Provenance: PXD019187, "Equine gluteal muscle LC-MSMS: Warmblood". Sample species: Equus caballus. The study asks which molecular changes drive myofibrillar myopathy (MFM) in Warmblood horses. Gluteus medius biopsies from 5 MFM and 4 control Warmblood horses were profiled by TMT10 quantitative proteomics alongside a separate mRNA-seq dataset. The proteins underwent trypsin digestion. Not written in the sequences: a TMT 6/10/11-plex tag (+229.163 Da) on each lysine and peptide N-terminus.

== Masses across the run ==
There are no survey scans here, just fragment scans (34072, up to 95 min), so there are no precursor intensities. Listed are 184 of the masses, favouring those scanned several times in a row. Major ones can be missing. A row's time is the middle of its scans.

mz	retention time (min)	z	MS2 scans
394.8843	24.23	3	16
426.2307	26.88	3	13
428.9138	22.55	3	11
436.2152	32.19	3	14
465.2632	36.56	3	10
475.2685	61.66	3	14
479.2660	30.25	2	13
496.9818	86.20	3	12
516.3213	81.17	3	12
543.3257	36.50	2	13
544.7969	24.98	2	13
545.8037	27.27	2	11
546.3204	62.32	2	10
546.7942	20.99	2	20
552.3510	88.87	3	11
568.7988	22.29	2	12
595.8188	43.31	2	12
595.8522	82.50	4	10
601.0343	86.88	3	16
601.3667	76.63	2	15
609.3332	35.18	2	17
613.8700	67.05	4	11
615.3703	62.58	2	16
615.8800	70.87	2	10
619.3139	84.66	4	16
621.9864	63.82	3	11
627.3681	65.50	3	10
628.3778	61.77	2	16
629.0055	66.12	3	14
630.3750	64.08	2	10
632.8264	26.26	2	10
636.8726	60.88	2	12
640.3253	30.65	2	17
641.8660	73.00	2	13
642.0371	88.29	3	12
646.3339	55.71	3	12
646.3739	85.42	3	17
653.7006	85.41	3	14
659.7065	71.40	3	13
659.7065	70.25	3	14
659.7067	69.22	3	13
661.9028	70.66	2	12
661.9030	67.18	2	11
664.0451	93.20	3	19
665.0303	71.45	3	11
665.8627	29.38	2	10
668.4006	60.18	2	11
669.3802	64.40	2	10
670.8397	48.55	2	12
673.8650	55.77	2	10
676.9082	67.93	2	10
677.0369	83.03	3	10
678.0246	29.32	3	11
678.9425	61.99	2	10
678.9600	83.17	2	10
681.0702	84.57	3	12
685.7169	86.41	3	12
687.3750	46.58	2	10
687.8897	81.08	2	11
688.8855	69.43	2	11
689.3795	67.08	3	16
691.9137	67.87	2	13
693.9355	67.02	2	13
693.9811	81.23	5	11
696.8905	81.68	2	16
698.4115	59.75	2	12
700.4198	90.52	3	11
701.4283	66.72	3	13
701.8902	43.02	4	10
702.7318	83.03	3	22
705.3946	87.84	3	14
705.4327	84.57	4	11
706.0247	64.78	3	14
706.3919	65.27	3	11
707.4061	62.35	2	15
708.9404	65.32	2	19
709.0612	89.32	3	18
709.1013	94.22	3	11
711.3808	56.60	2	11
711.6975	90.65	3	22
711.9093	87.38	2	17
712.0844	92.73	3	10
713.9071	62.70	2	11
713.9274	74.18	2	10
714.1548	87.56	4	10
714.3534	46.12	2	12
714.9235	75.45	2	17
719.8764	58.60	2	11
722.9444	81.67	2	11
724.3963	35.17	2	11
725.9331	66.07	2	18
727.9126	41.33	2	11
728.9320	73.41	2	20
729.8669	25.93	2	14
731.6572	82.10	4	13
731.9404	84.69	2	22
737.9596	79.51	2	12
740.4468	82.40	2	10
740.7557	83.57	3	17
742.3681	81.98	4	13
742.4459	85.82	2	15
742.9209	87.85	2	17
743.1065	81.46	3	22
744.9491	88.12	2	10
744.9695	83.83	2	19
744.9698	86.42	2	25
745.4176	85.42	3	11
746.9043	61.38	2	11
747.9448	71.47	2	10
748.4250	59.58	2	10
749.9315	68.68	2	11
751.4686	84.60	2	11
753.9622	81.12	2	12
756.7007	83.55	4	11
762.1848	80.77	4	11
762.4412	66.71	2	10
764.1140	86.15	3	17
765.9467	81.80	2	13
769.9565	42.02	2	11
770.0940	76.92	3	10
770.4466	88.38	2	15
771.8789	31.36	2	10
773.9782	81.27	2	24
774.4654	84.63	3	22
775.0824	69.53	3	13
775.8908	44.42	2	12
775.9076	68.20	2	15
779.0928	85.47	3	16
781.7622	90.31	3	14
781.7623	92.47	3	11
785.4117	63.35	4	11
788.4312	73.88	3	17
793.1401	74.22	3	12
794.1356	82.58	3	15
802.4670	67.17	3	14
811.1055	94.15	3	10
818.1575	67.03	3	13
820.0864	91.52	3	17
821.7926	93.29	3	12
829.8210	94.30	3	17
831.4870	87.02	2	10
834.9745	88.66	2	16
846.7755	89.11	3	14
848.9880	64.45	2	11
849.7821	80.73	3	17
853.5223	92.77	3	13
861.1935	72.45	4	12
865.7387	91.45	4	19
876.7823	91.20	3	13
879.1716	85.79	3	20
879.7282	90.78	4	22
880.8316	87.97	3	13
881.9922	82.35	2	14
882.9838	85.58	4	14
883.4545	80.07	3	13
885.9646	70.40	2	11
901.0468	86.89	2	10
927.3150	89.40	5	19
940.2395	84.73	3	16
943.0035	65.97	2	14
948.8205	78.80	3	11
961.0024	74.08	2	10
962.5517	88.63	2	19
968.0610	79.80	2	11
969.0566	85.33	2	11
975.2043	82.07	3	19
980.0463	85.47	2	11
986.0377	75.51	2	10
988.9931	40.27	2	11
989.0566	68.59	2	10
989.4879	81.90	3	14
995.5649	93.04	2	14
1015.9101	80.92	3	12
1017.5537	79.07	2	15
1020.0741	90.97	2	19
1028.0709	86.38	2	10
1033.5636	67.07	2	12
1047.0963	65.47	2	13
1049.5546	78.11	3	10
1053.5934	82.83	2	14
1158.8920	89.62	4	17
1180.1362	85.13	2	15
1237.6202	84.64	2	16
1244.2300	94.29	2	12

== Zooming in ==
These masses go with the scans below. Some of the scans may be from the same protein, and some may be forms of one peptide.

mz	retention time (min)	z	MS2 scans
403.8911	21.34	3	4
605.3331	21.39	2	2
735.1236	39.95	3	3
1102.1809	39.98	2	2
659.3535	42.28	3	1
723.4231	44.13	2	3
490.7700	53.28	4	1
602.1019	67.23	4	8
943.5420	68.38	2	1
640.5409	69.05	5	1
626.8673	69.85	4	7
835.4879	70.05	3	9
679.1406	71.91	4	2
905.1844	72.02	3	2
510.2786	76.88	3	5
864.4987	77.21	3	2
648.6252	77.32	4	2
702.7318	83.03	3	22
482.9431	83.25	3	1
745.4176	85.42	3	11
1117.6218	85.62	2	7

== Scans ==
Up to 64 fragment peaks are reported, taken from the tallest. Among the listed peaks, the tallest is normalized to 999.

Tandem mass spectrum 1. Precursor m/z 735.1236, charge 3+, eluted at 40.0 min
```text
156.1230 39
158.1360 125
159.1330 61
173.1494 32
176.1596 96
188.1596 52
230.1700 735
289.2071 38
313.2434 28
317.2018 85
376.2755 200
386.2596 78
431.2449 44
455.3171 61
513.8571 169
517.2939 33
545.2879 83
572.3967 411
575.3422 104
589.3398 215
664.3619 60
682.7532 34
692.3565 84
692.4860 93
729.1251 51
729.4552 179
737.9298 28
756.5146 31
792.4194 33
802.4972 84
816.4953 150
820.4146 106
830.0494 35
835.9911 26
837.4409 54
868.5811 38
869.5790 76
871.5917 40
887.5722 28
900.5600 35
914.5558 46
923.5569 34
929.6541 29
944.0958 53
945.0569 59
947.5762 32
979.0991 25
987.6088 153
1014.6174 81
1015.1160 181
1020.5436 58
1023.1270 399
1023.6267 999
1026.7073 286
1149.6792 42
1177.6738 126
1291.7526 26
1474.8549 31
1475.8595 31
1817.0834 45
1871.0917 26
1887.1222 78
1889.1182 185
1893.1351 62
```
Match: SNNFQKPKPVK (confidence 99%)
Peak labels:
* 230.1700 = tag ion
* 572.3967 = y(3)
* 1026.7073 = y(5)
* 589.3398 = b(6)++
* 376.2755 = y(1)
* 729.4552 = parent-NH3+++
* 513.8571 = y(5)++
* 816.4953 = b(8)++
* 1177.6738 = b(6)
* 820.4146 = b(5)
* 692.4860 = y(6)++
* 317.2018 = b(1)
* 692.3565 = b(4)
* 545.2879 = b(3)
* 664.3619 = a(4)
* 944.0958 = y(10)++
* 729.1251 = parent-H2O+++
* 914.5558 = b(10)++
* 431.2449 = b(2)
* 1149.6792 = a(6)
* 289.2071 = a(1)
* 830.0494 = y(8)++
* 517.2939 = a(3)
* 792.4194 = a(5)
* 756.5146 = y(7)++
* 929.6541 = y(4)

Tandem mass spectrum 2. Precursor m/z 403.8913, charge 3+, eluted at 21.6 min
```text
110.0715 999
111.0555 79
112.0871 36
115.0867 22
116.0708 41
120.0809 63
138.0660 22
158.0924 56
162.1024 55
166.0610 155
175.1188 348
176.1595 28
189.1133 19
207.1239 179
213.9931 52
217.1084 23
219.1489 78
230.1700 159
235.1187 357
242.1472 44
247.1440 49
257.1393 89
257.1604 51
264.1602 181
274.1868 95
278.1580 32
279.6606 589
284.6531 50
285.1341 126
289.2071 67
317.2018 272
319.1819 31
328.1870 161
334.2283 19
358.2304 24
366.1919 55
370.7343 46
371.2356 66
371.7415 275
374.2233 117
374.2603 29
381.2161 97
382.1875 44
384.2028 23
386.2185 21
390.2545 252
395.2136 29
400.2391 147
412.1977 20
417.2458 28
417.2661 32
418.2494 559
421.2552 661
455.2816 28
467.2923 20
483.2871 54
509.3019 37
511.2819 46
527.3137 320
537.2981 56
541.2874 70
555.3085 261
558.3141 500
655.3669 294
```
Match: STHPHFVR (confidence 99%)
Peak labels:
* 110.0715 = H immonium
* 421.2552 = y(3)
* 279.6606 = y(4)++
* 418.2494 = b(2)
* 558.3141 = y(4)
* 235.1187 = internal HP
* 175.1188 = y(1)
* 527.3137 = a(3)
* 655.3669 = y(5)
* 317.2018 = b(1)
* 555.3085 = b(3)
* 390.2545 = a(2)
* 207.1239 = internal HP-CO
* 328.1870 = y(5)++
* 230.1700 = tag ion
* 400.2391 = b(2)-H2O
* 285.1341 = internal HF
* 274.1868 = y(2)
* 257.1393 = internal HF-CO
* 219.1489 = internal FV-CO
* 541.2874 = y(4)-NH3
* 289.2071 = a(1)
* 120.0809 = F immonium
* 158.0924 = y(1)-NH3
* 537.2981 = b(3)-H2O
* 257.1604 = y(2)-NH3
* 247.1440 = internal FV
* 382.1875 = internal PHF
* 112.0871 = R-NH3 immonium
* 278.1580 = b(3)++
* 395.2136 = b(5)++
* 384.2028 = internal HFV

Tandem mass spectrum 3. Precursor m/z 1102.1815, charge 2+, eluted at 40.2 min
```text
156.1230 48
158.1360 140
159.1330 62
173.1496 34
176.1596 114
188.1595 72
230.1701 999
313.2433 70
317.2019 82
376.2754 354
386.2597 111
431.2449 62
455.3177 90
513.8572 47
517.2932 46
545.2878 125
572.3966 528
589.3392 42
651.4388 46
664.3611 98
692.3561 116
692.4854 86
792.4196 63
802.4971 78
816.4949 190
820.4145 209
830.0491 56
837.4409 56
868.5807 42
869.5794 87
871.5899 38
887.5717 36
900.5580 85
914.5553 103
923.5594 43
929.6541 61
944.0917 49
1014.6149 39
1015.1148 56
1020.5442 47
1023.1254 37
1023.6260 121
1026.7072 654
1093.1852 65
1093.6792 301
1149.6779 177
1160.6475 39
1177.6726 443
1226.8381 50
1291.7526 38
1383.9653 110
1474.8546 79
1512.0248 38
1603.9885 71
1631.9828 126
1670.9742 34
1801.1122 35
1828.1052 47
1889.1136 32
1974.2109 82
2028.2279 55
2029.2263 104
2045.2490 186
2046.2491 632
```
The same neutral mass as scan 1, in a different charge state and at about the same time. The peaks in common include scan 1's y(1), y(3), y(4), y(5), y(5)++, y(6)++, y(8)++ and y(10)++.
Match: SNNFQKPKPVK (confidence 99%)
Peak labels:
* 230.1701 = tag ion
* 1026.7072 = y(5)
* 572.3966 = y(3)
* 1177.6726 = b(6)
* 376.2754 = y(1)
* 1093.6792 = parent-NH3++
* 820.4145 = b(5)
* 816.4949 = b(8)++
* 1149.6779 = a(6)
* 1631.9828 = b(8)
* 545.2878 = b(3)
* 692.3561 = b(4)
* 1383.9653 = y(6)
* 914.5553 = b(10)++
* 664.3611 = a(4)
* 455.3177 = internal KP
* 692.4854 = y(6)++
* 317.2019 = b(1)
* 1603.9885 = a(8)
* 1093.1852 = parent-H2O++
* 792.4196 = a(5)
* 431.2449 = b(2)
* 929.6541 = y(4)
* 830.0491 = y(8)++
* 944.0917 = y(10)++
* 513.8572 = y(5)++
* 1828.1052 = b(10)
* 651.4388 = internal PKPV
* 517.2932 = a(3)
* 589.3392 = b(6)++
* 1160.6475 = b(6)-NH3
* 1512.0248 = y(7)

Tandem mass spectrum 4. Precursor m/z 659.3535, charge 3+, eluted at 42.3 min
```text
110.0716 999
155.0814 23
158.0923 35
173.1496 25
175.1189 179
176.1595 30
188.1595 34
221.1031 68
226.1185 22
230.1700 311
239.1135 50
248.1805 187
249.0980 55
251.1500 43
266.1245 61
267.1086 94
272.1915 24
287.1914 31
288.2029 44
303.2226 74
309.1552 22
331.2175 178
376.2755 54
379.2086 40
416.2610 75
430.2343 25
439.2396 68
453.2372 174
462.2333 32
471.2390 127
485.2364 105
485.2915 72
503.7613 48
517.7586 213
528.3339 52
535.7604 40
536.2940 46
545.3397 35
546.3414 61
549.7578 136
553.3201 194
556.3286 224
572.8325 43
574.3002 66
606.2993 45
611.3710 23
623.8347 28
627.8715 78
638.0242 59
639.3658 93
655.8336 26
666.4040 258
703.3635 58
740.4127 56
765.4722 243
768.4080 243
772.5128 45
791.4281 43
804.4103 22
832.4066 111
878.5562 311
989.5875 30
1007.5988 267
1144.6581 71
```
Match: TPGAM(ox)EHELVLHQLR (confidence 99%)
Peak labels:
* 110.0716 = H immonium
* 230.1700 = tag ion
* 878.5562 = y(7)
* 1007.5988 = y(8)
* 666.4040 = y(5)
* 768.4080 = b(6)-CH4SO
* 765.4722 = y(6)
* 556.3286 = b(4)
* 553.3201 = y(4)
* 175.1189 = y(1)
* 331.2175 = b(1)
* 549.7578 = b(8)++
* 832.4066 = b(6)
* 485.2364 = b(7)++
* 267.1086 = internal EH
* 639.3658 = b(5)-CH4SO
* 416.2610 = y(3)
* 303.2226 = a(1)
* 485.2915 = b(3)
* 1144.6581 = y(9)
* 266.1245 = internal HQ
* 638.0242 = parent-CH4SO+++
* 703.3635 = b(5)
* 249.0980 = internal EH-H2O
* 528.3339 = a(4)
* 239.1135 = internal EH-CO
* 536.2940 = y(4)-NH3
* 606.2993 = b(9)++
* 288.2029 = y(2)
* 251.1500 = internal LH
* 572.8325 = y(9)++
* 379.2086 = internal LHQ
* 158.0923 = y(1)-NH3
* 989.5875 = y(8)-H2O
* 655.8336 = b(10)++
* 155.0814 = internal PG
* 804.4103 = a(6)
* 226.1185 = internal PGA

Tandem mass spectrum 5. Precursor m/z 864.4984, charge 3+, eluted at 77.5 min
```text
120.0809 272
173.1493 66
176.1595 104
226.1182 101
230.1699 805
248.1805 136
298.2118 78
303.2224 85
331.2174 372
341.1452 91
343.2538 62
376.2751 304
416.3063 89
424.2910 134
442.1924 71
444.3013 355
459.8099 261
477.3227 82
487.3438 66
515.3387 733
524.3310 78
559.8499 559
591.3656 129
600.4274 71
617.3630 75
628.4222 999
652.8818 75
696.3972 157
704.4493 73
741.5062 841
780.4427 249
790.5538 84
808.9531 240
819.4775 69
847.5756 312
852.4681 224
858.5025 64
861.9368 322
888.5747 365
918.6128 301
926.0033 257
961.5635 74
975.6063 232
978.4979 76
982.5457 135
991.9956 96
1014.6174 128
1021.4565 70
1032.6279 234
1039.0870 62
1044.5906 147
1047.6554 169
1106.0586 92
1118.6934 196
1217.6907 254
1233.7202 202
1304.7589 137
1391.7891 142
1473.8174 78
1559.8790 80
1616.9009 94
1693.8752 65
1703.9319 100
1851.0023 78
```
Match: TLALLFSGPASADAEAGGKK (confidence 99%)
Peak labels:
* 628.4222 = b(4)
* 741.5062 = b(5)
* 230.1699 = tag ion
* 515.3387 = b(3)
* 559.8499 = y(7)++
* 331.2174 = b(1)
* 888.5747 = b(6)
* 444.3013 = b(2)
* 847.5756 = y(4)
* 376.2751 = y(1)
* 918.6128 = y(5)
* 120.0809 = F immonium
* 459.8099 = y(5)++
* 926.0033 = y(15)++
* 780.4427 = y(12)++
* 808.9531 = y(13)++
* 1032.6279 = b(8)
* 975.6063 = b(7)
* 852.4681 = y(14)++
* 1233.7202 = y(8)
* 1118.6934 = y(7)
* 1047.6554 = y(6)
* 696.3972 = y(10)++
* 1391.7891 = y(10)
* 1304.7589 = y(9)
* 982.5457 = y(16)++
* 424.2910 = y(4)++
* 1014.6174 = b(8)-H2O
* 226.1182 = internal GPA
* 1703.9319 = y(14)
* 1616.9009 = y(13)
* 416.3063 = a(2)
* 303.2224 = a(1)
* 790.5538 = y(3)
* 1559.8790 = y(12)
* 524.3310 = y(6)++
* 1851.0023 = y(15)
* 1473.8174 = b(13)
* 298.2118 = internal LAL
* 617.3630 = y(8)++
* 652.8818 = y(9)++
* 442.1924 = internal PASAD
* 600.4274 = a(4)
* 487.3438 = a(3)
* 858.5025 = parent-H2O+++
* 1039.0870 = y(17)++

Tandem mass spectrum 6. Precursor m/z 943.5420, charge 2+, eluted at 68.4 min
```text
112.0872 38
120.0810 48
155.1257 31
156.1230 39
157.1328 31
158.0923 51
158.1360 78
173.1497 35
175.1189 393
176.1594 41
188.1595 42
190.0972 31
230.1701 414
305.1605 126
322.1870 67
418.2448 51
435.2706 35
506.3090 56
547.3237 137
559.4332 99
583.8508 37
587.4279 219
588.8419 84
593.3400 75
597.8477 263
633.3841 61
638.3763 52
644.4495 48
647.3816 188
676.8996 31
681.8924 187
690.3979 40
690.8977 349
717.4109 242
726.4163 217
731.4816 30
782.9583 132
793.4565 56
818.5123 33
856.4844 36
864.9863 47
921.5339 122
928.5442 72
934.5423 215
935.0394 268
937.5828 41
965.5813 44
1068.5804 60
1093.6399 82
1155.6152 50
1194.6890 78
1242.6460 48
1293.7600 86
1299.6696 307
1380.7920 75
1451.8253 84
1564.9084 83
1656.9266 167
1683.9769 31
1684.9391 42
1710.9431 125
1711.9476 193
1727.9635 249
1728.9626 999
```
Match: KGSSFQTVSALFR (confidence 99%)
Peak labels:
* 230.1701 = tag ion
* 175.1189 = y(1)
* 690.8977 = b(9)++
* 1299.6696 = y(12)
* 935.0394 = parent-NH3++
* 597.8477 = b(7)++
* 717.4109 = b(10)-H2O++
* 587.4279 = b(1)
* 726.4163 = b(10)++
* 934.5423 = parent-H2O++
* 647.3816 = b(8)++
* 681.8924 = b(9)-H2O++
* 547.3237 = b(6)++
* 782.9583 = b(11)++
* 305.1605 = y(2)-NH3
* 559.4332 = a(1)
* 1293.7600 = b(8)
* 588.8419 = b(7)-H2O++
* 1451.8253 = b(10)
* 1564.9084 = b(11)
* 1093.6399 = b(6)
* 1194.6890 = b(7)
* 593.3400 = y(5)
* 1380.7920 = b(9)
* 322.1870 = y(2)
* 1068.5804 = y(9)
* 506.3090 = y(4)
* 793.4565 = y(7)
* 638.3763 = b(8)-H2O++
* 418.2448 = y(3)-NH3
* 158.0923 = y(1)-NH3
* 1155.6152 = y(10)
* 1242.6460 = y(11)
* 644.4495 = b(2)
* 120.0810 = F immonium
* 965.5813 = b(5)
* 937.5828 = a(5)
* 112.0872 = R-NH3 immonium
* 856.4844 = b(12)++
* 435.2706 = y(3)
* 818.5123 = b(4)
* 731.4816 = b(3)

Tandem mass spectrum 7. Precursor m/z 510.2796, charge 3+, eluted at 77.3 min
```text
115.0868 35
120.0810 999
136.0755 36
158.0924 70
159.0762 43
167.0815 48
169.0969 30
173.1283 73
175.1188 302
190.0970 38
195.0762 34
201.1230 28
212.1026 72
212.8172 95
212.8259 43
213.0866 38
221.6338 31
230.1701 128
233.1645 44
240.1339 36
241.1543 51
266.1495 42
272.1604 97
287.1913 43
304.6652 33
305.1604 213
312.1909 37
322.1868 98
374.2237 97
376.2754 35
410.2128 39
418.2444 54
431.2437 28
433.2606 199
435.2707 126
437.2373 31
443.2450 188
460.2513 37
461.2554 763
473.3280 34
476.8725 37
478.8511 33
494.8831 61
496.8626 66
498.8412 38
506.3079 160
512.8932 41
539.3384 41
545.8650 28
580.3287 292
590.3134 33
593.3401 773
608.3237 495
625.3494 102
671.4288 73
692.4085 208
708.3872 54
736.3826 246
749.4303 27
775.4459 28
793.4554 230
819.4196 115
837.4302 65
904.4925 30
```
Compared with scan 6, the neutral mass is about 357.25 Da lighter. Recurring here: that scan's y(1), y(2), y(3), y(4), y(5) and y(7). Moved by the same mass: that scan's b(2) to 287.1913 (b(1) here), b(3) to 374.2237 (b(2) here), b(4) to 461.2554 (b(3) here), b(5) to 608.3237 (b(4) here), b(6) to 736.3826 (b(5) here).
Match: GSSFQTVSALFR (confidence 99%)
Peak labels:
* 120.0810 = F immonium
* 593.3401 = y(5)
* 461.2554 = b(3)
* 608.3237 = b(4)
* 175.1188 = y(1)
* 580.3287 = a(4)
* 736.3826 = b(5)
* 793.4554 = y(7)
* 305.1604 = y(2)-NH3
* 692.4085 = y(6)
* 433.2606 = a(3)
* 443.2450 = b(3)-H2O
* 506.3079 = y(4)
* 230.1701 = tag ion
* 435.2707 = y(3)
* 819.4196 = b(6)-H2O
* 322.1868 = y(2)
* 272.1604 = internal SAL
* 374.2237 = b(2)
* 173.1283 = internal TV-CO
* 158.0924 = y(1)-NH3
* 837.4302 = b(6)
* 418.2444 = y(3)-NH3
* 708.3872 = a(5)
* 159.0762 = internal SA
* 287.1913 = b(1)
* 590.3134 = b(4)-H2O
* 904.4925 = y(8)-NH3
* 201.1230 = internal TV
* 775.4459 = y(7)-H2O

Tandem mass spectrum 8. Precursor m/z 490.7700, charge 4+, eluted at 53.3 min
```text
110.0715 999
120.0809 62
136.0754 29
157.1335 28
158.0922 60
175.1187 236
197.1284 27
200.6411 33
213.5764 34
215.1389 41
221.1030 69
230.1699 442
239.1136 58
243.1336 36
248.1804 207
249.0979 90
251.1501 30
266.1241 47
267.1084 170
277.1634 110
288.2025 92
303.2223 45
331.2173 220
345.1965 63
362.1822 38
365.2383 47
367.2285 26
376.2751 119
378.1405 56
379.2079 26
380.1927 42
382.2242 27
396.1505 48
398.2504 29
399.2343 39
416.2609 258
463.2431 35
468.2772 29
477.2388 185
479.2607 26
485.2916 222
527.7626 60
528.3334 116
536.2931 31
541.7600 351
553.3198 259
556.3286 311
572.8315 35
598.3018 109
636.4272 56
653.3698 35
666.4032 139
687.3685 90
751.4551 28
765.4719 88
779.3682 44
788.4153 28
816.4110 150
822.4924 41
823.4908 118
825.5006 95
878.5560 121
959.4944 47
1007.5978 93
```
Compared with scan 4, the neutral mass is about 15.99 Da lighter. Recurring here: scan 4's y(2), y(3), y(4), y(5), y(6), y(7), y(8) and y(9)++. Shifted by that mass, divided by the ion's charge: scan 4's b(5) to 687.3685, b(6) to 816.4110, b(7)++ to 477.2388, b(8)++ to 541.7600, b(9)++ to 598.3018.
Match: TPGAMEHELVLHQLR (confidence 99%)
Peak labels:
* 110.0715 = H immonium
* 230.1699 = tag ion
* 541.7600 = b(8)++
* 556.3286 = b(4)
* 553.3198 = y(4)
* 416.2609 = y(3)
* 175.1187 = y(1)
* 485.2916 = b(3)
* 331.2173 = b(1)
* 477.2388 = b(7)++
* 267.1084 = internal EH
* 816.4110 = b(6)
* 666.4032 = y(5)
* 878.5560 = y(7)
* 528.3334 = a(4)
* 277.1634 = y(4)++
* 598.3018 = b(9)++
* 1007.5978 = y(8)
* 288.2025 = y(2)
* 687.3685 = b(5)
* 249.0979 = internal EH-H2O
* 765.4719 = y(6)
* 158.0922 = y(1)-NH3
* 239.1136 = internal EH-CO
* 378.1405 = internal EHE-H2O
* 396.1505 = internal EHE
* 266.1241 = internal HQ
* 303.2223 = a(1)
* 380.1927 = internal HEL
* 215.1389 = internal EL-CO
* 399.2343 = y(3)-NH3
* 362.1822 = internal HEL-H2O
* 243.1336 = internal EL
* 572.8315 = y(9)++
* 536.2931 = y(4)-NH3
* 251.1501 = internal LH
* 398.2504 = y(3)-H2O
* 788.4153 = a(6)
* 382.2242 = y(9)+++
* 479.2607 = internal HELV
* 379.2079 = internal LHQ

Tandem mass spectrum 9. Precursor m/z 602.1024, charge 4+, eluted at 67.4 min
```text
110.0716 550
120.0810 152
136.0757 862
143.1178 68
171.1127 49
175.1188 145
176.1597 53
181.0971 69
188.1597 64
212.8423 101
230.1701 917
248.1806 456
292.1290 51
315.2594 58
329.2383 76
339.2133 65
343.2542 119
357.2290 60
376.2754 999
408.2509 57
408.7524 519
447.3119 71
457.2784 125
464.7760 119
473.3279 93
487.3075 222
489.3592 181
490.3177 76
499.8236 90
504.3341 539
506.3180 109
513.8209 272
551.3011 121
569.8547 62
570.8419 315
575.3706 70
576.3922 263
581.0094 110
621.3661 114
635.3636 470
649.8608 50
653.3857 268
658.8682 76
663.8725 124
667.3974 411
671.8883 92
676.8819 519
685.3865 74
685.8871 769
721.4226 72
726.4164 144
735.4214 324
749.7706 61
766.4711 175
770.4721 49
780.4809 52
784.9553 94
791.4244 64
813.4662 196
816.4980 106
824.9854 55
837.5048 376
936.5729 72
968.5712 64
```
Match: NKDPLNETVVGLYQK (confidence 99%)
Peak labels:
* 376.2754 = y(1)
* 230.1701 = tag ion
* 136.0757 = Y immonium
* 685.8871 = b(8)++
* 504.3341 = y(2)
* 676.8819 = b(8)-H2O++
* 408.7524 = b(3)++
* 635.3636 = b(7)++
* 667.3974 = y(3)
* 837.5048 = y(5)
* 735.4214 = b(9)++
* 570.8419 = b(6)++
* 513.8209 = b(5)++
* 487.3075 = y(2)-NH3
* 813.4662 = b(11)++
* 726.4164 = b(9)-H2O++
* 457.2784 = b(4)++
* 816.4980 = b(3)
* 784.9553 = b(10)++
* 936.5729 = y(6)
* 143.1178 = internal GL-CO
* 780.4809 = y(4)
* 292.1290 = internal YQ
* 171.1127 = internal GL

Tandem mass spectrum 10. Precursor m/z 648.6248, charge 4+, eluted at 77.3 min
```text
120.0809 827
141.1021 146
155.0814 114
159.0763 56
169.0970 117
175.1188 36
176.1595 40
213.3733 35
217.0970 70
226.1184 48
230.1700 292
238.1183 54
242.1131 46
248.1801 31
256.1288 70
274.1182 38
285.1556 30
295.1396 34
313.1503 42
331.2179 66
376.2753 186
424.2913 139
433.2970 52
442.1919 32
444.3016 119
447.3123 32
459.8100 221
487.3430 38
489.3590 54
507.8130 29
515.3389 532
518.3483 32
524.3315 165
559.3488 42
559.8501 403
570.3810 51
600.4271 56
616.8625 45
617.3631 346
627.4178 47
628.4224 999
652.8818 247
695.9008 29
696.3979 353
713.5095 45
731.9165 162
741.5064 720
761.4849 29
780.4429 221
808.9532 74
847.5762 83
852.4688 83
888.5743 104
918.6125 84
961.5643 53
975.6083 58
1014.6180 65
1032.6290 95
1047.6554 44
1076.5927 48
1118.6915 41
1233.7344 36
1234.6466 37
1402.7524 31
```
The same neutral mass as scan 5, in a different charge state and at about the same time. Shared peaks include scan 5's y(7), y(7)++, y(8)++, y(9)++, y(10)++, y(12)++, y(13)++ and y(14)++.
Match: TLALLFSGPASADAEAGGKK (confidence 99%)
Peak labels:
* 628.4224 = b(4)
* 120.0809 = F immonium
* 741.5064 = b(5)
* 515.3389 = b(3)
* 559.8501 = y(7)++
* 696.3979 = y(10)++
* 617.3631 = y(8)++
* 230.1700 = tag ion
* 652.8818 = y(9)++
* 459.8100 = y(5)++
* 780.4429 = y(12)++
* 376.2753 = y(1)
* 524.3315 = y(6)++
* 731.9165 = y(11)++
* 141.1021 = internal PA-CO
* 424.2913 = y(4)++
* 444.3016 = b(2)
* 169.0970 = internal PA
* 155.0814 = internal GP
* 888.5743 = b(6)
* 1032.6290 = b(8)
* 918.6125 = y(5)
* 847.5762 = y(4)
* 852.4688 = y(14)++
* 808.9532 = y(13)++
* 256.1288 = internal PAS
* 331.2179 = b(1)
* 1014.6180 = b(8)-H2O
* 975.6083 = b(7)
* 159.0763 = internal AS
* 600.4271 = a(4)
* 238.1183 = internal PAS-H2O
* 226.1184 = internal GPA
* 242.1131 = internal SGP
* 713.5095 = a(5)
* 1047.6554 = y(6)
* 313.1503 = internal SGPA
* 1118.6915 = y(7)
* 487.3430 = a(3)
* 442.1919 = internal PASAD

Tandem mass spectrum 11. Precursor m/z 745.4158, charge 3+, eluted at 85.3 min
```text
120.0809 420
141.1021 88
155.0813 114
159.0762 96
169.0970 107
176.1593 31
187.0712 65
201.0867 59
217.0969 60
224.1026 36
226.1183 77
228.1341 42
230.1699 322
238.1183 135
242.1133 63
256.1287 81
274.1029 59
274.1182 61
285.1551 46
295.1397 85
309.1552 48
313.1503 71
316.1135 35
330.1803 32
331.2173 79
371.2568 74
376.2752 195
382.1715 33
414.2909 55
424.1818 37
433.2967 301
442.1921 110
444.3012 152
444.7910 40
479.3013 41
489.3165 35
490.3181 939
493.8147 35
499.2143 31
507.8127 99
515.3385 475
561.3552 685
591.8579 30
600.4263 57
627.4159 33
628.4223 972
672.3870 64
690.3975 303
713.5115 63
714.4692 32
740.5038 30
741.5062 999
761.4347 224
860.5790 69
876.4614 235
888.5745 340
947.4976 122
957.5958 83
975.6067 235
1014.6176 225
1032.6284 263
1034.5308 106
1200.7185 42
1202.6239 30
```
Against scan 10, the neutral mass is about 357.24 Da lighter. The peaks in common include that scan's b(2), b(3), b(4), b(5), b(6), b(7), b(8) and y(1). Shifted by that mass: scan 10's y(5) to 561.3552 (y(4) here), y(6) to 690.3975 (y(5) here), y(7) to 761.4347 (y(6) here).
Match: TLALLFSGPASADAEAGGK (confidence 99%)
Peak labels:
* 741.5062 = b(5)
* 628.4223 = b(4)
* 490.3181 = y(3)
* 561.3552 = y(4)
* 515.3385 = b(3)
* 120.0809 = F immonium
* 888.5745 = b(6)
* 230.1699 = tag ion
* 690.3975 = y(5)
* 433.2967 = y(2)
* 1032.6284 = b(8)
* 876.4614 = y(7)
* 975.6067 = b(7)
* 1014.6176 = b(8)-H2O
* 761.4347 = y(6)
* 376.2752 = y(1)
* 444.3012 = b(2)
* 238.1183 = internal PAS-H2O
* 947.4976 = y(8)
* 155.0813 = internal GP
* 442.1921 = internal PASAD
* 169.0970 = internal PA
* 1034.5308 = y(9)
* 159.0762 = internal AS
* 141.1021 = internal PA-CO
* 957.5958 = b(7)-H2O
* 256.1287 = internal PAS
* 331.2173 = b(1)
* 226.1183 = internal GPA
* 313.1503 = internal SGPA
* 860.5790 = a(6)
* 187.0712 = internal AD
* 672.3870 = y(5)-H2O
* 242.1133 = internal SGP
* 713.5115 = a(5)
* 274.1029 = internal SAD
* 201.0867 = internal AE
* 600.4263 = a(4)
* 1200.7185 = b(10)
* 224.1026 = internal SGP-H2O
* 316.1135 = internal DAE
* 1202.6239 = y(11)

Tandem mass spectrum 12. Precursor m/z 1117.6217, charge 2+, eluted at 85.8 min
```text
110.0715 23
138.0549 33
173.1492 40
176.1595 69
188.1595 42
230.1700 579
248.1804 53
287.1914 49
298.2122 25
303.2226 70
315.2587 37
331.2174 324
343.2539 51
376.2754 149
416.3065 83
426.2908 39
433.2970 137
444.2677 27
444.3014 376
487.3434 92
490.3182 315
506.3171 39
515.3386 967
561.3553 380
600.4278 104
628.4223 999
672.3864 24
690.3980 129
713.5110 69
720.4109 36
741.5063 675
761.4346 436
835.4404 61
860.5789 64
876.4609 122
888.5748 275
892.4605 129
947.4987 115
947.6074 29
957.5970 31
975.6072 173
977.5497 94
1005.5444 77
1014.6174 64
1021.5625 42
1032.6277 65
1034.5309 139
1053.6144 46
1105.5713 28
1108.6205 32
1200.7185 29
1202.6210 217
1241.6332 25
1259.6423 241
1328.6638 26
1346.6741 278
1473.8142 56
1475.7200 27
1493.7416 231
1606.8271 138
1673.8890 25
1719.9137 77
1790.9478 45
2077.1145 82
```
Same neutral mass as scan 11, at another charge. Shared peaks include that scan's y(3), y(4), y(5), y(6), y(7), y(8), y(9) and y(11).
Match: TLALLFSGPASADAEAGGK (confidence 99%)
Peak labels:
* 628.4223 = b(4)
* 515.3386 = b(3)
* 741.5063 = b(5)
* 230.1700 = tag ion
* 761.4346 = y(6)
* 561.3553 = y(4)
* 444.3014 = b(2)
* 331.2174 = b(1)
* 490.3182 = y(3)
* 1346.6741 = y(13)
* 888.5748 = b(6)
* 1259.6423 = y(12)
* 1493.7416 = y(14)
* 1202.6210 = y(11)
* 975.6072 = b(7)
* 376.2754 = y(1)
* 1034.5309 = y(9)
* 1606.8271 = y(15)
* 433.2970 = y(2)
* 690.3980 = y(5)
* 876.4609 = y(7)
* 947.4987 = y(8)
* 600.4278 = a(4)
* 487.3434 = a(3)
* 416.3065 = a(2)
* 1719.9137 = y(16)
* 303.2226 = a(1)
* 713.5110 = a(5)
* 1032.6277 = b(8)
* 860.5789 = a(6)
* 1014.6174 = b(8)-H2O
* 1473.8142 = b(13)
* 1790.9478 = y(17)
* 426.2908 = b(2)-H2O
* 1108.6205 = parent-H2O++
* 957.5970 = b(7)-H2O
* 947.6074 = a(7)
* 1200.7185 = b(10)
* 1105.5713 = y(10)
* 1475.7200 = y(14)-H2O
* 1328.6638 = y(13)-H2O
* 1241.6332 = y(12)-H2O
* 1673.8890 = b(15)
* 298.2122 = internal LAL
* 672.3864 = y(5)-H2O

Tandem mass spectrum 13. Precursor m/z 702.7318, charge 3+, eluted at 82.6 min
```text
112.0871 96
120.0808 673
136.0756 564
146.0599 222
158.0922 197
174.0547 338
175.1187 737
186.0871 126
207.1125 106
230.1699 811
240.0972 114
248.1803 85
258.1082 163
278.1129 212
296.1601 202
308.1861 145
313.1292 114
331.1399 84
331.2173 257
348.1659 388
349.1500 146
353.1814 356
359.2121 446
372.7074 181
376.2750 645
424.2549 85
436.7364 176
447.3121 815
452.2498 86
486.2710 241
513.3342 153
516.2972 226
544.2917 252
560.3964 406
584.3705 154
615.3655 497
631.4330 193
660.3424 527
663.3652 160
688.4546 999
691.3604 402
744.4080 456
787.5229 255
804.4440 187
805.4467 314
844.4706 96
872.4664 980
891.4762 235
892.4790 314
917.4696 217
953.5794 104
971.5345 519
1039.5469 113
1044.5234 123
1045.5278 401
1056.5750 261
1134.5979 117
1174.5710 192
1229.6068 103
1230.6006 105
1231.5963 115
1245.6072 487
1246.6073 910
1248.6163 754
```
Match: GQTVEQVYNAVGALAK (confidence 99%)
Peak labels:
* 688.4546 = y(5)
* 872.4664 = b(6)
* 447.3121 = y(2)
* 230.1699 = tag ion
* 376.2750 = y(1)
* 136.0756 = Y immonium
* 971.5345 = b(7)
* 615.3655 = b(4)
* 744.4080 = b(5)
* 560.3964 = y(3)
* 787.5229 = y(6)
* 516.2972 = b(3)
* 631.4330 = y(4)
* 349.1500 = internal YNA
* 1134.5979 = b(8)
* 844.4706 = a(6)

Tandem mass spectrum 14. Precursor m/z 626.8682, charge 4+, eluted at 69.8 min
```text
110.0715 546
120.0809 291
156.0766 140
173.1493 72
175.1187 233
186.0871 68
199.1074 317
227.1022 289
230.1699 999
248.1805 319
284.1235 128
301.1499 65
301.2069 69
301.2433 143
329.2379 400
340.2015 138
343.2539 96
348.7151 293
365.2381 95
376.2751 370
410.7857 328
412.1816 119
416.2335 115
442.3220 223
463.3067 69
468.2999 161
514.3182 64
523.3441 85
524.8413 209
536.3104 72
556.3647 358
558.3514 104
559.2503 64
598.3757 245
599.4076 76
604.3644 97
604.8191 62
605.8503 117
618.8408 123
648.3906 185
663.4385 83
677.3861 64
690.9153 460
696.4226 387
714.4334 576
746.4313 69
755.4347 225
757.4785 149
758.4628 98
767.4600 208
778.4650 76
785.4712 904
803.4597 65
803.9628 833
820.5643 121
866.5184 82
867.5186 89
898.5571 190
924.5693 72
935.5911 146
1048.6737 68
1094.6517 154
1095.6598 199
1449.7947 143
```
Match: VLNASAIPEGQFIDSKK (confidence 99%)
Peak labels:
* 230.1699 = tag ion
* 785.4712 = b(6)
* 803.9628 = y(10)++
* 714.4334 = b(5)
* 690.9153 = y(8)++
* 329.2379 = b(1)
* 696.4226 = b(5)-H2O
* 376.2751 = y(1)
* 556.3647 = b(3)
* 410.7857 = y(3)++
* 199.1074 = internal PE-CO
* 120.0809 = F immonium
* 227.1022 = internal PE
* 598.3757 = y(6)++
* 755.4347 = y(9)++
* 442.3220 = b(2)
* 524.8413 = y(5)++
* 767.4600 = b(6)-H2O
* 898.5571 = b(7)
* 468.2999 = y(4)++
* 757.4785 = a(6)
* 935.5911 = y(4)
* 301.2433 = a(1)
* 284.1235 = internal PEG
* 820.5643 = y(3)
* 412.1816 = internal PEGQ
* 536.3104 = y(10)+++
* 746.4313 = y(9)-H2O++
* 186.0871 = internal NA
* 1048.6737 = y(5)
* 559.2503 = internal PEGQF

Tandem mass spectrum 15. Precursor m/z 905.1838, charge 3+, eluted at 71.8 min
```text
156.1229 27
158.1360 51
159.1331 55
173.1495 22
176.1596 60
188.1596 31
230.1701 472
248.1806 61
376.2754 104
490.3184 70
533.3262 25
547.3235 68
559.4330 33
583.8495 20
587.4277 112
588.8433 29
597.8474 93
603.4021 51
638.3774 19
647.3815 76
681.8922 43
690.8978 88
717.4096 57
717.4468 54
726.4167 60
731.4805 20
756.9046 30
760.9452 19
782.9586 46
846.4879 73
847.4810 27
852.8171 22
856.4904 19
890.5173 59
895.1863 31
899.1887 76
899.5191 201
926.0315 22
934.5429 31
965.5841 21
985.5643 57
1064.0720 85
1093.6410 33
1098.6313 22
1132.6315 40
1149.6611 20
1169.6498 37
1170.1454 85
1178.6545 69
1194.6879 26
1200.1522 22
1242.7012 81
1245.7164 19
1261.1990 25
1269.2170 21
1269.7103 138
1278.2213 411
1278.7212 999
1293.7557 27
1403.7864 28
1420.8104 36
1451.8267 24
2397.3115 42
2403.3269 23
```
Compared with scan 6, the neutral mass is about 827.46 Da heavier. The peaks in common include scan 6's b(7)++, b(8), b(8)++, b(9)++, b(10), b(10)++, b(11)++ and b(12)++. Moved by the same mass: that scan's y(2) to 1149.6611 (y(7) here), y(5) to 1420.8104 (y(10) here).
Match: KGSSFQTVSALFRENLNK (confidence 99%)
Peak labels:
* 230.1701 = tag ion
* 899.5191 = parent-NH3+++
* 587.4277 = b(1)
* 376.2754 = y(1)
* 597.8474 = b(7)++
* 690.8978 = b(9)++
* 1170.1454 = b(17)++ isotope
* 1064.0720 = y(17)++
* 647.3815 = b(8)++
* 899.1887 = parent-H2O+++
* 846.4879 = y(5)
* 490.3184 = y(2)
* 547.3235 = b(6)++
* 726.4167 = b(10)++
* 985.5643 = y(6)-NH3
* 717.4096 = b(10)-H2O++
* 717.4468 = y(4)
* 603.4021 = y(3)
* 782.9586 = b(11)++
* 681.8922 = b(9)-H2O++
* 1132.6315 = y(7)-NH3
* 1169.6498 = b(17)++
* 1420.8104 = y(10)
* 559.4330 = a(1)
* 1093.6410 = b(6)
* 934.5429 = b(13)++
* 588.8433 = b(7)-H2O++
* 1403.7864 = y(10)-NH3
* 847.4810 = b(12)-H2O++
* 1293.7557 = b(8)
* 1194.6879 = b(7)
* 1451.8267 = b(10)
* 926.0315 = b(13)-NH3++
* 965.5841 = b(5)
* 1149.6611 = y(7)
* 731.4805 = b(3)
* 856.4904 = b(12)++
* 1245.7164 = y(8)-NH3
* 638.3774 = b(8)-H2O++

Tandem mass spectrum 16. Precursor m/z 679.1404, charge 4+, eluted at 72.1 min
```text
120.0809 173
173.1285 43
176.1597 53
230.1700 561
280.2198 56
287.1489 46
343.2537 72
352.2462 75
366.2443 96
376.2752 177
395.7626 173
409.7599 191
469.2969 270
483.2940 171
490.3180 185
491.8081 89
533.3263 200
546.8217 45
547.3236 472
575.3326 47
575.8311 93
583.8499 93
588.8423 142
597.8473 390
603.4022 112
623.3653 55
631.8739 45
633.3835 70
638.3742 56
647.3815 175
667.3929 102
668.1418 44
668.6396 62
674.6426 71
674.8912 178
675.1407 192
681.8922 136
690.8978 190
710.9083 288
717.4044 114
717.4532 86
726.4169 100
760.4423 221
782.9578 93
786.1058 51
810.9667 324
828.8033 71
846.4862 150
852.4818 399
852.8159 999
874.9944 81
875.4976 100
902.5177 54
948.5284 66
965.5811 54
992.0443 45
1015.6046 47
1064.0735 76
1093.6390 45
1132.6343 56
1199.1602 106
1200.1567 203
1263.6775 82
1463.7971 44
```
The same neutral mass as scan 15, at another charge and at about the same time. Shared peaks include scan 15's b(9)++, b(10)++, b(11)++, y(1), y(2), y(3), y(5) and y(17)++.
Match: KGSSFQTVSALFRENLNK (confidence 99%)
Peak labels:
* 230.1700 = tag ion
* 547.3236 = b(6)++
* 597.8473 = b(7)++
* 810.9667 = y(12)++
* 710.9083 = y(10)++
* 760.4423 = y(11)++
* 675.1407 = parent-NH3++++ isotope
* 409.7599 = b(4)++
* 690.8978 = b(9)++
* 490.3180 = y(2)
* 674.8912 = parent-NH3++++
* 376.2752 = y(1)
* 647.3815 = b(8)++
* 120.0809 = F immonium
* 483.2940 = b(5)++
* 846.4862 = y(5)
* 588.8423 = b(7)-H2O++
* 681.8922 = b(9)-H2O++
* 717.4044 = b(10)-H2O++
* 603.4022 = y(3)
* 667.3929 = y(9)++
* 875.4976 = y(13)++ isotope
* 726.4169 = b(10)++
* 366.2443 = b(3)++
* 782.9578 = b(11)++
* 874.9944 = y(13)++
* 1064.0735 = y(17)++
* 674.6426 = parent-H2O++++
* 948.5284 = y(14)++
* 638.3742 = b(8)-H2O++
* 1132.6343 = y(7)-NH3
* 623.3653 = b(13)+++
* 965.5811 = b(5)
* 575.3326 = y(7)++
* 992.0443 = y(15)++
* 631.8739 = y(8)++
* 1093.6390 = b(6)

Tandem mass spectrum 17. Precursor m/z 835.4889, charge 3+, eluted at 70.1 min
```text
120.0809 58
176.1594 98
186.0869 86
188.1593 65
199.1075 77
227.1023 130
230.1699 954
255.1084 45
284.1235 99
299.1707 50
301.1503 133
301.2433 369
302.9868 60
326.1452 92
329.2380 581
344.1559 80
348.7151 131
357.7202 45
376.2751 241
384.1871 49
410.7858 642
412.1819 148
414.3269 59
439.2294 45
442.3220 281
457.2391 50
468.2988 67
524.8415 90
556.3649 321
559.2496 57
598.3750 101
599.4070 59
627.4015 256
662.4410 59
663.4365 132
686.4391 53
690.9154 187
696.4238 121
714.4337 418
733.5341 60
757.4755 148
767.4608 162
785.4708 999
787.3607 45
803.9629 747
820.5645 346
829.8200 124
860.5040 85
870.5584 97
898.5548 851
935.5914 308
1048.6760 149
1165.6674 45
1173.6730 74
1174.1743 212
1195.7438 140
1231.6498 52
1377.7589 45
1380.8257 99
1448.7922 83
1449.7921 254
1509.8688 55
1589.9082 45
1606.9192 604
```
Same neutral mass as scan 14, at another charge and at about the same time. Shared peaks include scan 14's y(3)++, y(4), y(4)++, y(5), y(5)++, y(6)++, y(8)++ and y(10)++.
Match: VLNASAIPEGQFIDSKK (confidence 99%)
Peak labels:
* 785.4708 = b(6)
* 230.1699 = tag ion
* 898.5548 = b(7)
* 803.9629 = y(10)++
* 410.7858 = y(3)++
* 1606.9192 = y(10)
* 329.2380 = b(1)
* 714.4337 = b(5)
* 301.2433 = a(1)
* 820.5645 = y(3)
* 556.3649 = b(3)
* 935.5914 = y(4)
* 442.3220 = b(2)
* 627.4015 = b(4)
* 376.2751 = y(1)
* 690.9154 = y(8)++
* 767.4608 = b(6)-H2O
* 1048.6760 = y(5)
* 412.1819 = internal PEGQ
* 757.4755 = a(6)
* 1195.7438 = y(6)
* 227.1023 = internal PE
* 829.8200 = parent-NH3+++
* 696.4238 = b(5)-H2O
* 598.3750 = y(6)++
* 284.1235 = internal PEG
* 1380.8257 = y(8)
* 870.5584 = a(7)
* 524.8415 = y(5)++
* 186.0869 = internal NA
* 860.5040 = y(11)++
* 344.1559 = internal NASA
* 199.1075 = internal PE-CO
* 468.2988 = y(4)++
* 733.5341 = y(2)
* 414.3269 = a(2)
* 599.4070 = a(4)
* 120.0809 = F immonium
* 559.2496 = internal PEGQF
* 1509.8688 = y(9)
* 686.4391 = a(5)
* 299.1707 = internal LNA

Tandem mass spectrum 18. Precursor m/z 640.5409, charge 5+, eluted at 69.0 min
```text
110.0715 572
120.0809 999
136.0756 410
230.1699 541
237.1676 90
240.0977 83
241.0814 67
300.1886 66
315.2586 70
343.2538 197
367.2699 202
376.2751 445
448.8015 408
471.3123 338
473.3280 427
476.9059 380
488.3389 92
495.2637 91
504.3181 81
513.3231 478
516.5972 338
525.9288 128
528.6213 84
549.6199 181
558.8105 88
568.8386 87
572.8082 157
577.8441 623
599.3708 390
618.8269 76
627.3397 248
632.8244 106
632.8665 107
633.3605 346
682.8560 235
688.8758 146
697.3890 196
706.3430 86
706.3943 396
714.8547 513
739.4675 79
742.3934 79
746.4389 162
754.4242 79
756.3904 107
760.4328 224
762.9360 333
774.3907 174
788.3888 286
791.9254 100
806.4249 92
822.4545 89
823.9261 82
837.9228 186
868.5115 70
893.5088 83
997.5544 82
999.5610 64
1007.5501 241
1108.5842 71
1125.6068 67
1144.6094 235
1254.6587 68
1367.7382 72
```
Match: LQQFFNHHM(ox)FVLEQEEYKK (confidence 99%)
Peak labels:
* 120.0809 = F immonium
* 577.8441 = y(5)++
* 110.0715 = H immonium
* 230.1699 = tag ion
* 714.8547 = b(9)++
* 513.3231 = y(4)++
* 376.2751 = y(1)
* 136.0756 = Y immonium
* 448.8015 = y(3)++
* 706.3943 = y(7)++
* 599.3708 = b(3)
* 476.9059 = b(9)+++
* 633.3605 = y(6)-NH3++
* 471.3123 = b(2)
* 762.9360 = y(8)++
* 788.3888 = b(10)++
* 1007.5501 = b(6)
* 1144.6094 = b(7)
* 367.2699 = y(2)++
* 343.2538 = b(1)
* 697.3890 = y(7)-H2O++
* 837.9228 = b(11)++
* 746.4389 = b(4)
* 572.8082 = b(7)++
* 525.9288 = b(10)+++
* 632.8665 = y(6)-H2O++
* 632.8244 = b(8)-NH3++
* 568.8386 = y(5)-H2O++
* 706.3430 = b(9)-NH3++
* 893.5088 = b(5)
* 504.3181 = y(4)-H2O++
* 754.4242 = y(8)-NH3++
* 315.2586 = a(1)

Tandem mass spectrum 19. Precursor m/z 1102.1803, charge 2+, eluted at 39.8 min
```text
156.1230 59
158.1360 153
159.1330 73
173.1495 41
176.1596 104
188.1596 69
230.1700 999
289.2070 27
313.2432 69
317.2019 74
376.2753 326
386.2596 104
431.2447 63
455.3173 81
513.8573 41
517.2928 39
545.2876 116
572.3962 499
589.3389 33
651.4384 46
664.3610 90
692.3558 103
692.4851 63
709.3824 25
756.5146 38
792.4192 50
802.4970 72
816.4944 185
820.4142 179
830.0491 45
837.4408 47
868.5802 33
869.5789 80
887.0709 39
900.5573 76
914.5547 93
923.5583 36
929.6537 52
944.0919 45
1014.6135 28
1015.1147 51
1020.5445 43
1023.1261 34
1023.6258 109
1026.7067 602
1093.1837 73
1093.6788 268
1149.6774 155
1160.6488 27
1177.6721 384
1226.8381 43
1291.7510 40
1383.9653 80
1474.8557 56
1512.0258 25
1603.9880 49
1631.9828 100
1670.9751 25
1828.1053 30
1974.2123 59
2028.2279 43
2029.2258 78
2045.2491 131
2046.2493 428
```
The same precursor as scan 3 and at about the same time. Shared peaks include that scan's y(4), y(5), y(5)++, y(6), y(6)++, y(7), y(8)++ and y(10)++.
Match: SNNFQKPKPVK (confidence 99%)
Peak labels:
* 230.1700 = tag ion
* 1026.7067 = y(5)
* 572.3962 = y(3)
* 1177.6721 = b(6)
* 376.2753 = y(1)
* 1093.6788 = parent-NH3++
* 816.4944 = b(8)++
* 820.4142 = b(5)
* 1149.6774 = a(6)
* 545.2876 = b(3)
* 692.3558 = b(4)
* 1631.9828 = b(8)
* 914.5547 = b(10)++
* 664.3610 = a(4)
* 455.3173 = internal KP
* 1383.9653 = y(6)
* 317.2019 = b(1)
* 1093.1837 = parent-H2O++
* 692.4851 = y(6)++
* 431.2447 = b(2)
* 929.6537 = y(4)
* 792.4192 = a(5)
* 1603.9880 = a(8)
* 651.4384 = internal PKPV
* 944.0919 = y(10)++
* 830.0491 = y(8)++
* 513.8573 = y(5)++
* 887.0709 = y(9)++
* 517.2928 = a(3)
* 756.5146 = y(7)++
* 589.3389 = b(6)++
* 1828.1053 = b(10)
* 289.2070 = a(1)
* 1160.6488 = b(6)-NH3
* 1512.0258 = y(7)

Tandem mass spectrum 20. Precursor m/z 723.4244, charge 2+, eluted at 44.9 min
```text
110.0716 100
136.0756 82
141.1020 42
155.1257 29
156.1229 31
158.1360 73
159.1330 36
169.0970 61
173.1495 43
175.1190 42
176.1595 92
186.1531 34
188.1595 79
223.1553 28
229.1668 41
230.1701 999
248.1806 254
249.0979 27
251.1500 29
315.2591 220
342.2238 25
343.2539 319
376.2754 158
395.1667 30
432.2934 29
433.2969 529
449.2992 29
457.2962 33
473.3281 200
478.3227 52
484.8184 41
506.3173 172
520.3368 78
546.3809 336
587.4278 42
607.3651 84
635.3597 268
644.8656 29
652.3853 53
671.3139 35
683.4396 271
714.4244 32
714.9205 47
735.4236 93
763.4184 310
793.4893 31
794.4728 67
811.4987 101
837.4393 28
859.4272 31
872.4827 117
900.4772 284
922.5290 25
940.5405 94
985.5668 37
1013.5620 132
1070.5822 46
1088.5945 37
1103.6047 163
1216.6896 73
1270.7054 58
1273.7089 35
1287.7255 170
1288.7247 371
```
Match: LYEQHLGK (confidence 99%)
Peak labels:
* 230.1701 = tag ion
* 433.2969 = y(2)
* 546.3809 = y(3)
* 343.2539 = b(1)
* 763.4184 = b(4)
* 900.4772 = b(5)
* 683.4396 = y(4)
* 635.3597 = b(3)
* 315.2591 = a(1)
* 506.3173 = b(2)
* 1103.6047 = y(7)
* 376.2754 = y(1)
* 1013.5620 = b(6)
* 872.4827 = a(5)
* 811.4987 = y(5)
* 110.0716 = H immonium
* 940.5405 = y(6)
* 735.4236 = a(4)
* 607.3651 = a(3)
* 136.0756 = Y immonium
* 794.4728 = y(5)-NH3
* 478.3227 = a(2)
* 714.9205 = parent-NH3++
* 1070.5822 = b(7)
* 985.5668 = a(6)
* 714.4244 = parent-H2O++
* 395.1667 = internal EQH
* 251.1500 = internal HL
* 223.1553 = internal HL-CO
* 342.2238 = y(4)++
* 922.5290 = y(6)-H2O

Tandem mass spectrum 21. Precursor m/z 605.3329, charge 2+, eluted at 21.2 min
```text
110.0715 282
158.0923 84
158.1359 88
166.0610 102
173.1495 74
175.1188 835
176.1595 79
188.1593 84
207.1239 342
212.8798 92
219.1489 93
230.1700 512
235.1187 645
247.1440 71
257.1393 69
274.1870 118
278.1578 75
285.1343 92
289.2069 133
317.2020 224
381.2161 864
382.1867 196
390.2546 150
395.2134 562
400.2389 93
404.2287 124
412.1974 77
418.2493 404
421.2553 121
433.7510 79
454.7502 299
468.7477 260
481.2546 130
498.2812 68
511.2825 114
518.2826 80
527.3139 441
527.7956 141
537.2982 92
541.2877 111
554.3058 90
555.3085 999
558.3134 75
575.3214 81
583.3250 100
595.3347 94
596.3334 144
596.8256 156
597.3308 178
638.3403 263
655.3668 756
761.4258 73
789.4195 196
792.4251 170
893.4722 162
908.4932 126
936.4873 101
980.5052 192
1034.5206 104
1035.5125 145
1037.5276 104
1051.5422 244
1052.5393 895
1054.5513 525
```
Same neutral mass as scan 2, in a different charge state and at about the same time. The peaks in common include scan 2's b(2), b(3), b(5)++, y(1), y(2), y(3), y(4) and y(5).
Match: STHPHFVR (confidence 99%)
Peak labels:
* 555.3085 = b(3)
* 175.1188 = y(1)
* 655.3668 = y(5)
* 235.1187 = internal HP
* 395.2134 = b(5)++
* 230.1700 = tag ion
* 527.3139 = a(3)
* 418.2493 = b(2)
* 207.1239 = internal HP-CO
* 110.0715 = H immonium
* 638.3403 = y(5)-NH3
* 468.7477 = b(6)++
* 317.2020 = b(1)
* 382.1867 = internal PHF
* 789.4195 = b(5)
* 597.3308 = parent-NH3++ isotope
* 792.4251 = y(6)
* 893.4722 = y(7)
* 596.8256 = parent-NH3++
* 390.2546 = a(2)
* 596.3334 = parent-H2O++
* 289.2069 = a(1)
* 481.2546 = internal PHFV
* 908.4932 = a(6)
* 404.2287 = y(3)-NH3
* 421.2553 = y(3)
* 274.1870 = y(2)
* 541.2877 = y(4)-NH3
* 936.4873 = b(6)
* 219.1489 = internal FV-CO
* 400.2389 = b(2)-H2O
* 537.2982 = b(3)-H2O
* 285.1343 = internal HF
* 158.0923 = y(1)-NH3
* 518.2826 = b(7)++
* 558.3134 = y(4)
* 761.4258 = a(5)
* 247.1440 = internal FV
* 257.1393 = internal HF-CO

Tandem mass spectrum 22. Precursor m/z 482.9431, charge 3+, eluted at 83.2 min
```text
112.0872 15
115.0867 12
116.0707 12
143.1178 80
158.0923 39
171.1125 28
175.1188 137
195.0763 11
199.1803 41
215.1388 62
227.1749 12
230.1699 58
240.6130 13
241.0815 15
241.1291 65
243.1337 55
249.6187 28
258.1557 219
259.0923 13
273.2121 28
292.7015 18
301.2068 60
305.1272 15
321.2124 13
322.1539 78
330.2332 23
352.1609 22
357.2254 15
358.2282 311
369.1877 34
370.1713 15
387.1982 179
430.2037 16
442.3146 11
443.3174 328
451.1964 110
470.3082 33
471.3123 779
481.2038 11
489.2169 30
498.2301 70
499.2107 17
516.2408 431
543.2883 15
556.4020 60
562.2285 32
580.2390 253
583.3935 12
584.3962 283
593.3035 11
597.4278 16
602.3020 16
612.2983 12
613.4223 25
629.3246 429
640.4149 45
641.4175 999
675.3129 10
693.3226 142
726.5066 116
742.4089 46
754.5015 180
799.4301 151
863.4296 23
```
Match: AGLLGLLEEM(ox)R (confidence 99%)
Peak labels:
* 641.4175 = b(5)
* 471.3123 = b(3)
* 516.2408 = y(4)-CH4SO
* 629.3246 = y(5)-CH4SO
* 443.3174 = a(3)
* 358.2282 = b(2)
* 584.3962 = b(4)
* 580.2390 = y(4)
* 258.1557 = y(2)-CH4SO
* 754.5015 = b(6)
* 387.1982 = y(3)-CH4SO
* 799.4301 = y(7)-CH4SO
* 693.3226 = y(5)
* 175.1188 = y(1)
* 726.5066 = a(6)
* 451.1964 = y(3)
* 143.1178 = internal GL-CO
* 322.1539 = y(2)
* 215.1388 = internal LE-CO
* 301.2068 = b(1)
* 556.4020 = a(4)
* 230.1699 = tag ion
* 243.1337 = internal LE
* 742.4089 = y(6)-CH4SO
* 199.1803 = internal LL-CO
* 158.0923 = y(1)-NH3
* 562.2285 = y(4)-H2O
* 171.1125 = internal GL
* 273.2121 = a(1)
* 613.4223 = a(5)
* 863.4296 = y(7)
* 330.2332 = a(2)
* 305.1272 = y(2)-NH3
* 112.0872 = R-NH3 immonium
* 241.0815 = internal EE-H2O
* 259.0923 = internal EE
* 227.1749 = internal LL
* 675.3129 = y(5)-H2O

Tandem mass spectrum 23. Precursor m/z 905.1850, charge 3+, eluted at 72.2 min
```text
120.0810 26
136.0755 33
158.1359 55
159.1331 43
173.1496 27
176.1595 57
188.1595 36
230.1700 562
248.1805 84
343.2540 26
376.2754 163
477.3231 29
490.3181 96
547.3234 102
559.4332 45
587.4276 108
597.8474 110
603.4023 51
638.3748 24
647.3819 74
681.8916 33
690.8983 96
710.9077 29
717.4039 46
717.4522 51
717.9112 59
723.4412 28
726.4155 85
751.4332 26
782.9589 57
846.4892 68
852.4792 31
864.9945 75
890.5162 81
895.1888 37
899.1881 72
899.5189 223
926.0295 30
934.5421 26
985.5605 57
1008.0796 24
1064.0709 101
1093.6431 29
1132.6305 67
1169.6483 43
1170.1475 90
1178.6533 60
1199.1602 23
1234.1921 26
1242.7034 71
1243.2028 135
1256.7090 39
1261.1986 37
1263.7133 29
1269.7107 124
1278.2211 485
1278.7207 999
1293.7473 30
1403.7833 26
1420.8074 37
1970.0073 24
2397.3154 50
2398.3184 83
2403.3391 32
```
The same neutral mass as scan 16, in a different charge state and at about the same time. Recurring here: that scan's b(10)++, b(11)++, y(1), y(2), y(3), y(5), y(10)++ and y(17)++.
Match: KGSSFQTVSALFRENLNK (confidence 99%)
Peak labels:
* 230.1700 = tag ion
* 899.5189 = parent-NH3+++
* 376.2754 = y(1)
* 597.8474 = b(7)++
* 587.4276 = b(1)
* 547.3234 = b(6)++
* 1064.0709 = y(17)++
* 690.8983 = b(9)++
* 490.3181 = y(2)
* 1170.1475 = b(17)++ isotope
* 726.4155 = b(10)++
* 647.3819 = b(8)++
* 899.1881 = parent-H2O+++
* 846.4892 = y(5)
* 1132.6305 = y(7)-NH3
* 717.9112 = b(10)-H2O++ isotope
* 985.5605 = y(6)-NH3
* 782.9589 = b(11)++
* 603.4023 = y(3)
* 717.4522 = y(4)
* 717.4039 = b(10)-H2O++
* 559.4332 = a(1)
* 1169.6483 = b(17)++
* 1420.8074 = y(10)
* 681.8916 = b(9)-H2O++
* 926.0295 = b(13)-NH3++
* 1293.7473 = b(8)
* 1093.6431 = b(6)
* 710.9077 = y(10)++
* 934.5421 = b(13)++
* 751.4332 = y(11)-H2O++
* 1403.7833 = y(10)-NH3
* 120.0810 = F immonium
* 638.3748 = b(8)-H2O++

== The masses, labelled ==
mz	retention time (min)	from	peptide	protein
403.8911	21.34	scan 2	STHPHFVR	MYH1 (or a close relative)
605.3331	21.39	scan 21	STHPHFVR	MYH1 (or a close relative)
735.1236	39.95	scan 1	SNNFQKPKPVK	MYH1
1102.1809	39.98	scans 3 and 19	SNNFQKPKPVK	MYH1
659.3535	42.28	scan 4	TPGAM(ox)EHELVLHQLR	MYH1 (or a close relative)
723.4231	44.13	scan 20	LYEQHLGK	MYH1 (or a close relative)
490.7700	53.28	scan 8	TPGAMEHELVLHQLR	MYH1 (or a close relative)
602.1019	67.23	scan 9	NKDPLNETVVGLYQK	MYH1 (or a close relative)
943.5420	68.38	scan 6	KGSSFQTVSALFR	MYH1 (or a close relative)
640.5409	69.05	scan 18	LQQFFNHHM(ox)FVLEQEEYKK	MYH1 (or a close relative)
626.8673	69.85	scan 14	VLNASAIPEGQFIDSKK	MYH1 (or a close relative)
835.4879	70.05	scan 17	VLNASAIPEGQFIDSKK	MYH1 (or a close relative)
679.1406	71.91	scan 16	KGSSFQTVSALFRENLNK	MYH1 (or a close relative)
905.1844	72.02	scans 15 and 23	KGSSFQTVSALFRENLNK	MYH1 (or a close relative)
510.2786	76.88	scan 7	GSSFQTVSALFR	MYH1 (or a close relative)
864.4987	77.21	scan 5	TLALLFSGPASADAEAGGKK	MYH1
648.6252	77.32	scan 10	TLALLFSGPASADAEAGGKK	MYH1
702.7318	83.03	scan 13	GQTVEQVYNAVGALAK	MYH1
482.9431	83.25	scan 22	AGLLGLLEEM(ox)R	MYH1 (or a close relative)
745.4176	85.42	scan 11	TLALLFSGPASADAEAGGK	MYH1
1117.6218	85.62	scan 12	TLALLFSGPASADAEAGGK	MYH1

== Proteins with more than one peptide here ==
- Scans 1, 2, 3, 4, 5, 6, 7, 8, 9, 10, 11, 12, 13, 14, 15, 16, 17, 18, 19, 20, 21, 22 and 23: 14 peptides of Myosin-1 (MYH1, Q8MJV0). These scans cover residues 417-432, 488-506, 555-573, 600-614, 619-638, 643-660, 667-674, 683-697, 727-743 and 770-780 of its 1938 residues. 10 of the peptides could also come from a close relative.